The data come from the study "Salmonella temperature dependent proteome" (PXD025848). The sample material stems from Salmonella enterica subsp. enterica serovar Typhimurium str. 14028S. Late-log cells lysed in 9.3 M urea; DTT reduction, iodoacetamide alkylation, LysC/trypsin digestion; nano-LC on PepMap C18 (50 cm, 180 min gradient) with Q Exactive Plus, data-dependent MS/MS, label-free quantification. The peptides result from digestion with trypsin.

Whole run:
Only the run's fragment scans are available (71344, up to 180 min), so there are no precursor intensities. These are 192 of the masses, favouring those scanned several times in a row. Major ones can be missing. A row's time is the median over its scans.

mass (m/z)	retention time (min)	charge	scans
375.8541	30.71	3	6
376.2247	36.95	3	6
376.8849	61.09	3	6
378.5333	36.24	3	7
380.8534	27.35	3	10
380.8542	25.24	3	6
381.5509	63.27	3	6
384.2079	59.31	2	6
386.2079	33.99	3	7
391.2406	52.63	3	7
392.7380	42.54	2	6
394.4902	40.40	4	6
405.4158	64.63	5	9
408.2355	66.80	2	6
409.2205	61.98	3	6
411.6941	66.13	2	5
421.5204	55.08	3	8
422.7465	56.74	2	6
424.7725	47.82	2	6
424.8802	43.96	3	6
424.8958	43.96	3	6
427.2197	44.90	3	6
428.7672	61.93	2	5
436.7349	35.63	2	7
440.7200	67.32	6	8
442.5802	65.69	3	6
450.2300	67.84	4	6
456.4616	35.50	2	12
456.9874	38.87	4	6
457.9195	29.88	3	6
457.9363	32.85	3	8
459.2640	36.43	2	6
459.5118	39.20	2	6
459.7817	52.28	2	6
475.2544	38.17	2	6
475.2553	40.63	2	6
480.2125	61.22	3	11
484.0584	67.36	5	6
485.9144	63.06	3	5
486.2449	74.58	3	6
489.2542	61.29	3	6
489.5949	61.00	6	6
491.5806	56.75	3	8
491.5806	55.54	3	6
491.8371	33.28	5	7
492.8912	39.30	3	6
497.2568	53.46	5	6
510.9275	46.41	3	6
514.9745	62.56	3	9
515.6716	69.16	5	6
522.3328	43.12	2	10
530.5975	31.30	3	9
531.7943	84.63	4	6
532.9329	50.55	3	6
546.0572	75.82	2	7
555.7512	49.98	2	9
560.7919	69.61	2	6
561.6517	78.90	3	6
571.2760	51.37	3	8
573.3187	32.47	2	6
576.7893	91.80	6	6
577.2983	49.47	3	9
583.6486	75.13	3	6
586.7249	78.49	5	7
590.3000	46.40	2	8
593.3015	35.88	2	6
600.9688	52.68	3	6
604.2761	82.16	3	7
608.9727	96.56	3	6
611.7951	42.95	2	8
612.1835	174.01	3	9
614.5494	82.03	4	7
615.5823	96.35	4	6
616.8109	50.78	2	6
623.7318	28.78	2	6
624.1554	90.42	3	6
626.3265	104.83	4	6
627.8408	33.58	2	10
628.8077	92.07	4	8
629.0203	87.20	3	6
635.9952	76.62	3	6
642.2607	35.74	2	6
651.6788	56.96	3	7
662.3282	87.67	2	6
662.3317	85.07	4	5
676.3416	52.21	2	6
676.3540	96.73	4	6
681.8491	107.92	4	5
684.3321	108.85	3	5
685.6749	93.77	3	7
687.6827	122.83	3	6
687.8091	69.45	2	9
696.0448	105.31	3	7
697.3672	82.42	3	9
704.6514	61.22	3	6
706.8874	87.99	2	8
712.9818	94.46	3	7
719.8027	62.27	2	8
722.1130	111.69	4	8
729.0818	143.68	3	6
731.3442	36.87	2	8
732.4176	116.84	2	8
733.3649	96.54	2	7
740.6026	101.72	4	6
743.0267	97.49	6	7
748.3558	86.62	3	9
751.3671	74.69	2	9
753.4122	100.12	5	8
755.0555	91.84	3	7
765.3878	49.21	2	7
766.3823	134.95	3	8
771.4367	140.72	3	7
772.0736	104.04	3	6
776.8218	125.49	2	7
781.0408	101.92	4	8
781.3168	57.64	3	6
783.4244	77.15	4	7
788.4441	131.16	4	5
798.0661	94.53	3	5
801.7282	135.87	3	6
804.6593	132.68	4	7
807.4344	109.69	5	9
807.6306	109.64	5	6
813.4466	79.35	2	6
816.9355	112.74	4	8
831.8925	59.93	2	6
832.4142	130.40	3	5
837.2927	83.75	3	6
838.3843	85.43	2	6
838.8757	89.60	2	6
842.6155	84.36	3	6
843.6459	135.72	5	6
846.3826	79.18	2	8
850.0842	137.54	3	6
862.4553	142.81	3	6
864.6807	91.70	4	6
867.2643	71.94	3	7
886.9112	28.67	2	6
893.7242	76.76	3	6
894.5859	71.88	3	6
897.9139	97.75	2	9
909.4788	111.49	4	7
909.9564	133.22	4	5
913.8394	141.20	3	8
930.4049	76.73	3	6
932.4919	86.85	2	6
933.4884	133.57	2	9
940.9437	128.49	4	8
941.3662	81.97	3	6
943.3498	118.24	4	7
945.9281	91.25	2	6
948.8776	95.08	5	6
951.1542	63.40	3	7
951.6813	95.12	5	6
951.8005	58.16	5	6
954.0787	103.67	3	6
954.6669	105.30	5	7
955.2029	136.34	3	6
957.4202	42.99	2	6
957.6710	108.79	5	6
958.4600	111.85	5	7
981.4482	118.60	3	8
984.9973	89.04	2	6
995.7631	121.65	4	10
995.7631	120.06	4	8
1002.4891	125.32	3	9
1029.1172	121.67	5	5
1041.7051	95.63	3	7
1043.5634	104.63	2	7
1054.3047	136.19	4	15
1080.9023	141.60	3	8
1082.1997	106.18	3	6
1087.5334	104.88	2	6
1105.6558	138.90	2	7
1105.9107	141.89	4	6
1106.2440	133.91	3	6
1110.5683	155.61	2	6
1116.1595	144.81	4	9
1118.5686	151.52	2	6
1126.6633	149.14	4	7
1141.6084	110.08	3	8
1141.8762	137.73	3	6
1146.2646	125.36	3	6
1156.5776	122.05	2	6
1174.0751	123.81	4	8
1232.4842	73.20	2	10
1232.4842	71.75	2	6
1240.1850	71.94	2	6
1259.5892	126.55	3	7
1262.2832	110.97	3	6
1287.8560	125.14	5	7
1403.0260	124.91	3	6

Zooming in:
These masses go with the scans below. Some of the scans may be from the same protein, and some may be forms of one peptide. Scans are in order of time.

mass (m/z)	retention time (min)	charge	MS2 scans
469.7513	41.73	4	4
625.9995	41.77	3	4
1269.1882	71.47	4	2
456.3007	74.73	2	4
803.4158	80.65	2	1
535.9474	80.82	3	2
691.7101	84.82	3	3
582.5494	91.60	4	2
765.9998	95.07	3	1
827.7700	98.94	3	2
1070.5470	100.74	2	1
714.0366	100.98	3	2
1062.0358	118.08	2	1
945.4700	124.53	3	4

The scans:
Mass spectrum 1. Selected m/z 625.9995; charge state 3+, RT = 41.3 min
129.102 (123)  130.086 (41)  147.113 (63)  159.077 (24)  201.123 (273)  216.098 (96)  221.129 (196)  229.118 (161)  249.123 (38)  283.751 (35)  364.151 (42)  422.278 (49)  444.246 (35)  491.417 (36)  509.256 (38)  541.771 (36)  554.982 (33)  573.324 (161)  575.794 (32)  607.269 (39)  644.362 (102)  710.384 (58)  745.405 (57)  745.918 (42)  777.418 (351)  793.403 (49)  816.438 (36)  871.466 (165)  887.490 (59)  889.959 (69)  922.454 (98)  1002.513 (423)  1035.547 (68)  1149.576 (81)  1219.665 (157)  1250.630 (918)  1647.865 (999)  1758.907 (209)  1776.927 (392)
What it could be:
- VEGTAAQSQKVPEEFKK (prob. 0.90)
Source protein: peptidase Do (degQ, A0A0F6B7D9)
Labelled peaks: y1 +K at 147.113; y3 +FK at 422.278; y6 +PEE at 777.418; y10 at 1219.665; y13(2+) +AAQ at 745.405; y15 +GT at 1647.865; y16 +E at 1776.927; b2 +VE at 229.118; y1-H2O at 129.102; y1-NH3 at 130.086; y16-H2O at 1758.907; b11-NH3(2+) at 541.771; a2 at 201.123; internal GT at 159.077; internal QS at 216.098
Probably mixed in: TFDDKAPETVK [z=2] - b2 at 249.123; b3 at 364.151; y5 at 573.324; b5 at 607.269; y6 at 644.362; y8 at 887.490; y9 at 1002.513; y10 at 1149.576

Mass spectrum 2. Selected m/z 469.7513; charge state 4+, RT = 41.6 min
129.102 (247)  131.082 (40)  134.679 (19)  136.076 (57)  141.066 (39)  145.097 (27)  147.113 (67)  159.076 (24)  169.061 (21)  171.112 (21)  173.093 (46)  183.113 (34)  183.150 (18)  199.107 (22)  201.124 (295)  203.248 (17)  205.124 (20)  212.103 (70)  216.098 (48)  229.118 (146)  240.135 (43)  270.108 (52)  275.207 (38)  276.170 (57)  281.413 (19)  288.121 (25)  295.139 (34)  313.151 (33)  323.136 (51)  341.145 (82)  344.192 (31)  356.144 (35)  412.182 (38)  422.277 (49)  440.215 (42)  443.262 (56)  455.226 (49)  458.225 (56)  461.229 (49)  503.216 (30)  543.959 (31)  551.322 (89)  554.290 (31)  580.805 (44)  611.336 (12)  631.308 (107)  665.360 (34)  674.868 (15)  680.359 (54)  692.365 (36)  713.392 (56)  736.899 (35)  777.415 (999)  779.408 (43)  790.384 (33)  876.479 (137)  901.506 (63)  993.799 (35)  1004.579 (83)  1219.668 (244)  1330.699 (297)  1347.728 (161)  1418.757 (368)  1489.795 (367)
The same neutral mass as scan 1, at another charge and at about the same time. The peaks in common include that scan's b2, y1, y3, y6 and y10.
What it could be:
- VEGTAAQSQKVPEEFKK (prob. 0.99)
Source protein: peptidase Do (degQ, A0A0F6B7D9)
Labelled peaks: y1 +K at 147.113; y2 +K at 275.207; y3 +F at 422.277; y4 +E at 551.322; y5 +E at 680.359; y6 +P at 777.415; y7 +V at 876.479; y8 +K at 1004.579; y10 +SQ at 1219.668; y11 +Q at 1347.728; y12 +A at 1418.757; y13 +A at 1489.795; b2 +VE at 229.118; b5 +GTA at 458.225; y1-H2O at 129.102; y11-NH3 at 1330.699; y11-H2O(2+) at 665.360; y13-NH3(2+) at 736.899; b5-H2O at 440.215; a2 at 201.124; internal GT-CO at 131.082; internal GT-H2O at 141.066; internal TA-CO at 145.097; internal GT at 159.076; internal TA at 173.093; internal QS at 216.098; internal EGT-H2O at 270.108; internal FK at 276.170; internal EGT at 288.121; internal SQK at 344.192; internal PEE at 356.144; internal SQKV at 443.262; internal PEEF at 503.216; internal PEEFK at 631.308

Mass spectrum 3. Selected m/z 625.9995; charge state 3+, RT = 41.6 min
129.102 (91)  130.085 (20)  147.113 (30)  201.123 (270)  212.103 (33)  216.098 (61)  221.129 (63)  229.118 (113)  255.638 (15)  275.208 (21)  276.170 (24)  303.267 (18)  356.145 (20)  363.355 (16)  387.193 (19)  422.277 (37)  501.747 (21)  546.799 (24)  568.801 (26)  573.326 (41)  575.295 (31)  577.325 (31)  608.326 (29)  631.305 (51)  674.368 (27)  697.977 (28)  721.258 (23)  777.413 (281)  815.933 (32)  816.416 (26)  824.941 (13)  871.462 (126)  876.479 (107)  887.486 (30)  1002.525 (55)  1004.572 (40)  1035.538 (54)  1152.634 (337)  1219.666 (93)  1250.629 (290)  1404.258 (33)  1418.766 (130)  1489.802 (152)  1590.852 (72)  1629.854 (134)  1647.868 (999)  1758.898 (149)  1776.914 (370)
The same precursor as scan 1 and at about the same time. Shared peaks include that scan's b2, y1, y3, y6, y10, y15 and y16.
What it could be:
- VEGTAAQSQKVPEEFKK (prob. 0.99)
Source protein: peptidase Do (degQ, A0A0F6B7D9)
Labelled peaks: y1 +K at 147.113; y2 +K at 275.208; y3 +F at 422.277; y6 +PEE at 777.413; y7 +V at 876.479; y8 +K at 1004.572; y10 +SQ at 1219.666; y11(2+) +Q at 674.368; y12 +A at 1418.766; y13 +A at 1489.802; y14 +T at 1590.852; y15 +G at 1647.868; y16 +E at 1776.914; b2 +VE at 229.118; y1-H2O at 129.102; y1-NH3 at 130.085; y15-H2O at 1629.854; y15-NH3(2+) at 815.933; y16-H2O at 1758.898; a2 at 201.123; internal QS at 216.098; internal FK at 276.170; internal PEE at 356.145; internal PEEFK at 631.305

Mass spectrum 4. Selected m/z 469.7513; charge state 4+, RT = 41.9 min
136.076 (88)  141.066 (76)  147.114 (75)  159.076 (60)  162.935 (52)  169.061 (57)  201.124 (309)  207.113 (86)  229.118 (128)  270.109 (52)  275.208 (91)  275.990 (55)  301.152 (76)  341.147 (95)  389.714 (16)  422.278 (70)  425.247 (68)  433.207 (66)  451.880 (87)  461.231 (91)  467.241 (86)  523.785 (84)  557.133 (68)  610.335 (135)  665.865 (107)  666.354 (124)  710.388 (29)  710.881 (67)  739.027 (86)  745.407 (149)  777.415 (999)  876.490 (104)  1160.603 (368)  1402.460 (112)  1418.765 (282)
The same precursor as scan 2 and at about the same time. The peaks in common include scan 2's b2, y1, y2, y3, y6, y7 and y12.
What it could be:
- VEGTAAQSQKVPEEFKK (prob. 0.99)
Source protein: peptidase Do (degQ, A0A0F6B7D9)
Labelled peaks: y1 +K at 147.114; y2 +K at 275.208; y3 +F at 422.278; y6 +PEE at 777.415; y7 +V at 876.490; y10(2+) +SQK at 610.335; y12 +AQ at 1418.765; y13(2+) +A at 745.407; b2 +VE at 229.118; y11-NH3(2+) at 665.865; a2 at 201.124; internal GT-H2O at 141.066; internal GT at 159.076; internal GTAA at 301.152

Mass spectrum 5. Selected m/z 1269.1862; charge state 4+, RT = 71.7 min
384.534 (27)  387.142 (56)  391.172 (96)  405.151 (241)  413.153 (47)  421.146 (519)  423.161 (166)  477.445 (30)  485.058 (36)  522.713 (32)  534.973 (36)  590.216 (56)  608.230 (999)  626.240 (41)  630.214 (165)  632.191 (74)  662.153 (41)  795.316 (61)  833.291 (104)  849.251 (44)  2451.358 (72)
What it could be: none found

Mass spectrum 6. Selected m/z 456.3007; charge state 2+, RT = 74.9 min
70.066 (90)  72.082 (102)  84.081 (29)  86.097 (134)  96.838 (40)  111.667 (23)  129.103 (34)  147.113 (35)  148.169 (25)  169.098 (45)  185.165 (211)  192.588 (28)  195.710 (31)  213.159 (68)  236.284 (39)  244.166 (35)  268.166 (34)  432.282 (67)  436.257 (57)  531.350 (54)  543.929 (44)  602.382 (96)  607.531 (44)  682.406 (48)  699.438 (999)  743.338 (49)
What it could be:
- VLPAVVSVK (prob. 0.99)
Source protein: peptidase Do (degQ, A0A0F6B7D9)
Labelled peaks: y1 +K at 147.113; y4 +VSV at 432.282; y5 +V at 531.350; y6 +A at 602.382; y7 +P at 699.438; b2 +VL at 213.159; y1-H2O at 129.103; y7-NH3 at 682.406; a2 at 185.165; internal PA at 169.098; internal PAV at 268.166; imm(P) at 70.066; imm(V) at 72.082; imm(K-NH3) at 84.081; imm(L/I) at 86.097

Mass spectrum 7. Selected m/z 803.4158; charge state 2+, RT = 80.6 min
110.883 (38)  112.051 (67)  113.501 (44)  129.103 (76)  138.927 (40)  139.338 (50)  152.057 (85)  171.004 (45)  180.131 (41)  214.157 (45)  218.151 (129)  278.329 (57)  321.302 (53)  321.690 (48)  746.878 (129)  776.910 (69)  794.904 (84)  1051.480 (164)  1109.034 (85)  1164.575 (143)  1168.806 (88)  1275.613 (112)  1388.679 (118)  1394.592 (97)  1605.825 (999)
What it could be:
- ISIQLNDGREFDAK (prob. 0.90)
Source protein: peptidase Do (degQ, A0A0F6B7D9)
Labelled peaks: y2 +AK at 218.151; y9 at 1051.480; y10 +L at 1164.575; y13(2+) +SIQ at 746.878; b12 at 1388.679; y1-H2O at 129.103; y11-NH3 at 1275.613; parent-NH3(2+) at 794.904; parent at 1605.825

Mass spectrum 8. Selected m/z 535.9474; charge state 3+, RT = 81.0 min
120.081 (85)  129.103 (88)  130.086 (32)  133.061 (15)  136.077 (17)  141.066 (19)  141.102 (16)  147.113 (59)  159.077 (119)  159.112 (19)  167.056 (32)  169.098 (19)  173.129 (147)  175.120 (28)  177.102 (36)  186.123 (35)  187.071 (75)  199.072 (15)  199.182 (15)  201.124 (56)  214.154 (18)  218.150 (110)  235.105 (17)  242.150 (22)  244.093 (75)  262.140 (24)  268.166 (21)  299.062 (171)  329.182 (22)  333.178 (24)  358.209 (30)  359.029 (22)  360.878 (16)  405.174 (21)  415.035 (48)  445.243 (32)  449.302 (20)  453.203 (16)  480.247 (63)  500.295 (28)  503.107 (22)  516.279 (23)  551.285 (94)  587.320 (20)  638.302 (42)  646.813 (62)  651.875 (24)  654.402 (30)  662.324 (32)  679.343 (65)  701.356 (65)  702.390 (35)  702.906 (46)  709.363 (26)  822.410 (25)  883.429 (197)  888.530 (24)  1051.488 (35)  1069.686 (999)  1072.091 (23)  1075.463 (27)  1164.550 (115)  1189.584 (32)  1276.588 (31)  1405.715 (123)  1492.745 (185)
What it could be:
- ISIQLNDGREFDAK (prob. 0.99)
Source protein: peptidase Do (degQ, A0A0F6B7D9)
Labelled peaks: y1 +K at 147.113; y2 +A at 218.150; y3 +D at 333.178; y4 +F at 480.247; y7 +GRE at 822.410; y9 +ND at 1051.488; y11(2+) +QL at 646.813; y12 +I at 1405.715; y13 +S at 1492.745; b2 +IS at 201.124; y1-H2O at 129.103; y1-NH3 at 130.086; y11-NH3(2+) at 638.302; a2 at 173.129; internal SIQ at 329.182; imm(F) at 120.081
Probably mixed in: DAGFQAFADK [z=2] - b2 at 187.071; b3 at 244.093; y2 at 262.140; y5 at 551.285; y6 at 679.343; y8 at 883.429

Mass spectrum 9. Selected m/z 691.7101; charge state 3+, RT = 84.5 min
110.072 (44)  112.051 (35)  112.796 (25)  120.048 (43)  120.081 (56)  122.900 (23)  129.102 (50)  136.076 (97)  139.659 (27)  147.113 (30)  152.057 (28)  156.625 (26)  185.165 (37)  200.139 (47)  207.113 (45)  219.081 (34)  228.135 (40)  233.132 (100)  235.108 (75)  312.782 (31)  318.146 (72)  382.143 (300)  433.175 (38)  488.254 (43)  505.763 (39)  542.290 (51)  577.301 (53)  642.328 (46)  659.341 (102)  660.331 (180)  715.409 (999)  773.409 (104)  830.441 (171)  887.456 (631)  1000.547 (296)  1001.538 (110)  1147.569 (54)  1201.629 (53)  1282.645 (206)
What it could be:
- LNVQRGAFVSEVLPNSGSAK (prob. 0.90)
Source protein: peptidase Do (degQ, A0A0F6B7D9)
Labelled peaks: y1 +K at 147.113; y7 at 660.331; y8 +L at 773.409; y10 +EV at 1001.538; b2 +LN at 228.135; b11 at 1201.629; y1-H2O at 129.102; y7-H2O at 642.328; y13-NH3(2+) at 659.341; a2 at 200.139; imm(F) at 120.081
Probably mixed in: YAM(ox)IGDPTGALTR [z=2] - b2 at 235.108; b3 at 382.143; y7 at 715.409; y8 at 830.441; y9 at 887.456; y10 at 1000.547; y11 at 1147.569

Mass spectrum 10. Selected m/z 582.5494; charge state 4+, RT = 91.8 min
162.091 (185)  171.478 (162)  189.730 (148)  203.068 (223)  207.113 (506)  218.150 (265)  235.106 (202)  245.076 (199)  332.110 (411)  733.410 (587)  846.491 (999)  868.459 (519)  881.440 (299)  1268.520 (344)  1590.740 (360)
What it could be:
- FSDEIGGHLMSGHIITTAEIAK (prob. 0.60)
- other (prob. 0.40)
Source protein: Riboflavin synthase (ribE, A0A0F6B117), if the peptide is right
Labelled peaks: y2 +AK at 218.150; y7 at 733.410; y8 +I at 846.491; y17(2+) at 868.459; b2 +FS at 235.106; a2 at 207.113; internal SD at 203.068; internal DE at 245.076; internal SDE at 332.110

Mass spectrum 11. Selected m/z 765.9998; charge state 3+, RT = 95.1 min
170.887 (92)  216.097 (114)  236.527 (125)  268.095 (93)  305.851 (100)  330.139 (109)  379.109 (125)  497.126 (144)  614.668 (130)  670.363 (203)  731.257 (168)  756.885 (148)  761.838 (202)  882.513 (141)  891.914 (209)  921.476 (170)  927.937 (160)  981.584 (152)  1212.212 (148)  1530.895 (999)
What it could be:
- MSC(cam)MNC(cam)SDDDVVVLISHTGR (prob. 0.90)
Source protein: HTH-type transcriptional regulator HexR (yebK, A0A0F6B2L4)
Labelled peaks: y6 at 670.363; y8 +VL at 882.513; y9 +V at 981.584; y14(2+) at 756.885; b3 +MSC(cam) at 379.109

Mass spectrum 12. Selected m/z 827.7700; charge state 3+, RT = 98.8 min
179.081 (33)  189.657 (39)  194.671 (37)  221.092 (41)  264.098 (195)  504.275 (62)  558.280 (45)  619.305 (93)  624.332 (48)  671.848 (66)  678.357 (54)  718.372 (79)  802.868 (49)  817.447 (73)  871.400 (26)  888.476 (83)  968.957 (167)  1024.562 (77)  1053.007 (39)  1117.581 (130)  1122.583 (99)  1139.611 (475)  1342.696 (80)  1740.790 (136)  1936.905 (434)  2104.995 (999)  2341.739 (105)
What it could be:
- LGERVNIEIDPQTQAVVDTVER (prob. 0.90)
Source protein: Riboflavin synthase (ribE, A0A0F6B117)
Labelled peaks: y4 at 504.275; y5 +D at 619.305; y6 +V at 718.372; y7 +V at 817.447; y8 +A at 888.476; y10 +TQ at 1117.581; y12 +PQ at 1342.696; y12(2+) at 671.848; b9 at 1024.562; b10 +D at 1139.611; b10-NH3 at 1122.583

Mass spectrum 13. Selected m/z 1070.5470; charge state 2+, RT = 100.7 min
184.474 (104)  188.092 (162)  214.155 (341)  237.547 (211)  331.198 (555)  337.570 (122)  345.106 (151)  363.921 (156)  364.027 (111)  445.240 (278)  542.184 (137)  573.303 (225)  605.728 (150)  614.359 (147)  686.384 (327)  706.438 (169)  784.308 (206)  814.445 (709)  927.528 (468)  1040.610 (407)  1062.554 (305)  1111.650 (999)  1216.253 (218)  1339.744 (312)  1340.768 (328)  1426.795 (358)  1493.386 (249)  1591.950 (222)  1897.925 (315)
What it could be:
- QIGGDDQSDIALLQIQNPSK (prob. 0.99)
Source protein: peptidase Do (degQ, A0A0F6B7D9)
Labelled peaks: y3 +PSK at 331.198; y4 +N at 445.240; y5 +Q at 573.303; y6 +I at 686.384; y7 +Q at 814.445; y8 +L at 927.528; y9 +L at 1040.610; y10 +A at 1111.650; y13 +SDI at 1426.795; b8-NH3 at 784.308; a2 at 214.155; internal GGDD at 345.106

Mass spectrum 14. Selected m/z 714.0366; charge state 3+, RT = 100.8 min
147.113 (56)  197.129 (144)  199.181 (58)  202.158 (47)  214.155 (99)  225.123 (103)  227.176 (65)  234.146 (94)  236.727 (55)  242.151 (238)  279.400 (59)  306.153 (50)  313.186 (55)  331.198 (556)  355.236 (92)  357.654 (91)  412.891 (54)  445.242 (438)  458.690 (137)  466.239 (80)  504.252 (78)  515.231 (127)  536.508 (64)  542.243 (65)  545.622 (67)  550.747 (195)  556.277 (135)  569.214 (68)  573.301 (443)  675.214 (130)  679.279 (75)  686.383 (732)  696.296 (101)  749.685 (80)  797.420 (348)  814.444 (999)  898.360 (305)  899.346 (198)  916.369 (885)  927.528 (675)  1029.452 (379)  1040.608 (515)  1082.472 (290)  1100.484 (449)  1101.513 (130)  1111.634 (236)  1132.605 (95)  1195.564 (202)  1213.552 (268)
The same neutral mass as scan 13, in a different charge state and at about the same time. The peaks in common include that scan's y3, y4, y5, y6, y7, y8 and y9.
What it could be:
- QIGGDDQSDIALLQIQNPSK (prob. 0.99)
Source protein: peptidase Do (degQ, A0A0F6B7D9)
Labelled peaks: y1 +K at 147.113; y2 +S at 234.146; y3 +P at 331.198; y4 +N at 445.242; y5 +Q at 573.301; y6 +I at 686.383; y7 +Q at 814.444; y8 +L at 927.528; y9 +L at 1040.608; b2 +QI at 242.151; b9 at 916.369; b10 +I at 1029.452; b11 +A at 1100.484; y3-H2O at 313.186; y5-NH3 at 556.277; y7-NH3 at 797.420; b2-NH3 at 225.123; b7-H2O at 696.296; b9-H2O at 898.360; b9-NH3 at 899.346; b11-H2O at 1082.472; b12-H2O at 1195.564; a2 at 214.155; internal LL-CO at 199.181; internal LL at 227.176; internal LLQ at 355.236

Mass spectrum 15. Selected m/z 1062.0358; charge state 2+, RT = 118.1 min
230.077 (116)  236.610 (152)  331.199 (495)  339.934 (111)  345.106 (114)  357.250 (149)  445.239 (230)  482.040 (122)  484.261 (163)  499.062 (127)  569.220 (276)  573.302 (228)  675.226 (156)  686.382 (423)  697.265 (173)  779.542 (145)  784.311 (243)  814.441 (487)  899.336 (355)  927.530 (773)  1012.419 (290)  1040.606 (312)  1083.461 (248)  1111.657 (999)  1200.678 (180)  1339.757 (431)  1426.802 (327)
Against scan 13, the neutral mass is about 17.02 Da lighter. Shared peaks include that scan's y4, y5, y6, y7, y8, y9, y10 and y13.
What it could be:
- (pyro)-QIGGDDQSDIALLQIQNPSK (prob. 0.99)
Source protein: peptidase Do (degQ, A0A0F6B7D9)
Labelled peaks: y3 +PSK at 331.199; y4 +N at 445.239; y5 +Q at 573.302; y6 +I at 686.382; y7 +Q at 814.441; y8 +L at 927.530; y9 +L at 1040.606; y10 +A at 1111.657; y12 +DI at 1339.757; y13 +S at 1426.802; b6 at 569.220; b8 +QS at 784.311; b9 +D at 899.336; b10 +I at 1012.419; b11 +A at 1083.461; internal GGD at 230.077; internal GGDD at 345.106

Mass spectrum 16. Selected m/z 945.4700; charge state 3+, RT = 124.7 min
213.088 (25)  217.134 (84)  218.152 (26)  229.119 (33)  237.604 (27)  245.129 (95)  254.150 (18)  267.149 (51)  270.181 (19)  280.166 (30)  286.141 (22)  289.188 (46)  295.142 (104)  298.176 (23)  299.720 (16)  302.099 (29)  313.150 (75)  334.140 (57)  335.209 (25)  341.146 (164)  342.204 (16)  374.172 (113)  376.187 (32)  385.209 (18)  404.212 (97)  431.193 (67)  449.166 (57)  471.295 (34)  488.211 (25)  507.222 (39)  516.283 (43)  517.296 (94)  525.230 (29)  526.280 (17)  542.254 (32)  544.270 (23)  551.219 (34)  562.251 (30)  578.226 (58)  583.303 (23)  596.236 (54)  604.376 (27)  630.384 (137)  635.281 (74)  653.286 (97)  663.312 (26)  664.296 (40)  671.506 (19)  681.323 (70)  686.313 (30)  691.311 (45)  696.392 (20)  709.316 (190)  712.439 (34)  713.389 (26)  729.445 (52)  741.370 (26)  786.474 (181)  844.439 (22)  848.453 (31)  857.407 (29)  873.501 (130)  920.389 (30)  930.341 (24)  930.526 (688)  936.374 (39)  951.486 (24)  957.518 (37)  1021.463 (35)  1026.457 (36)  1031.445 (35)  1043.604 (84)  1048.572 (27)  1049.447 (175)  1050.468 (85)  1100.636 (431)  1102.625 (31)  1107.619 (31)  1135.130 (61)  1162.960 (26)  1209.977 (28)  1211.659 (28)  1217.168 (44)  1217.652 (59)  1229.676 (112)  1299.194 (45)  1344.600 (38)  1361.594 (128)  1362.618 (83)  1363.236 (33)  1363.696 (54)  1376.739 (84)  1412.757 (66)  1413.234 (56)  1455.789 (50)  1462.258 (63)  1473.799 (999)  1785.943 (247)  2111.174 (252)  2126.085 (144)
What it could be:
- FFGEDLPDQPSQPFEGLGSGVIIDAAK (prob. 0.99)
Source protein: peptidase Do (degQ, A0A0F6B7D9)
Labelled peaks: y2 +AK at 218.152; y3 +A at 289.188; y4 +D at 404.212; y5 +I at 517.296; y6 +I at 630.384; y7 +V at 729.445; y8 +G at 786.474; y9 +S at 873.501; y10 +G at 930.526; y11 +L at 1043.604; y12 +G at 1100.636; y13 +E at 1229.676; y14 +F at 1376.739; y15 +P at 1473.799; y18 +PSQ at 1785.943; y19(2+) +Q at 957.518; y21 +PD at 2126.085; b2 +FF at 295.142; b5 +GED at 596.236; b6 +L at 709.316; b9 +PDQ at 1049.447; b12 +PSQ at 1361.594; y13-H2O at 1211.659; y15-H2O at 1455.789; b5-H2O at 578.226; b6-H2O at 691.311; b9-H2O at 1031.445; b12-NH3 at 1344.600; a2 at 267.149; a6 at 681.323; a9 at 1021.463; internal PD at 213.088; internal PF-CO at 217.134; internal DL at 229.119; internal PF at 245.129; internal GVI at 270.181; internal GED at 302.099; internal QPS at 313.150; internal FGE at 334.140; internal PDQ at 341.146; internal IID at 342.204; internal PFE at 374.172; internal PFEG at 431.193; internal FGED at 449.166; internal PDQPS at 525.230; internal PDQPSQ at 653.286; internal PSQPFE at 686.313

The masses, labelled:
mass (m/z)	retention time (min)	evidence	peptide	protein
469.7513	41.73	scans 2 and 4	VEGTAAQSQKVPEEFKK	degQ
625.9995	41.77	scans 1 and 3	VEGTAAQSQKVPEEFKK	degQ
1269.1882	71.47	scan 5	unknown	-
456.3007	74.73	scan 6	VLPAVVSVK	degQ
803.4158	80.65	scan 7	ISIQLNDGREFDAK	degQ
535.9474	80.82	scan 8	ISIQLNDGREFDAK	degQ
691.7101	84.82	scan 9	LNVQRGAFVSEVLPNSGSAK	degQ
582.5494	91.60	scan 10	FSDEIGGHLMSGHIITTAEIAK (uncertain)	ribE, if the peptide is right
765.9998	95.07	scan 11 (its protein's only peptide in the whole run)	MSC(cam)MNC(cam)SDDDVVVLISHTGR	yebK (rests on one peptide)
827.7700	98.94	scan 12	LGERVNIEIDPQTQAVVDTVER	ribE
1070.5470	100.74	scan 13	QIGGDDQSDIALLQIQNPSK	degQ
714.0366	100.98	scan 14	QIGGDDQSDIALLQIQNPSK	degQ
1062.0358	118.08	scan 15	(pyro)-QIGGDDQSDIALLQIQNPSK	degQ
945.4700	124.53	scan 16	FFGEDLPDQPSQPFEGLGSGVIIDAAK	degQ

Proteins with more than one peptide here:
- Scans 1, 2, 3, 4, 6, 7, 8, 9, 13, 14, 15 and 16: 6 peptides of peptidase Do (degQ, A0A0F6B7D9). These scans cover residues 49-101, 117-150 and 286-305 of its 455 residues.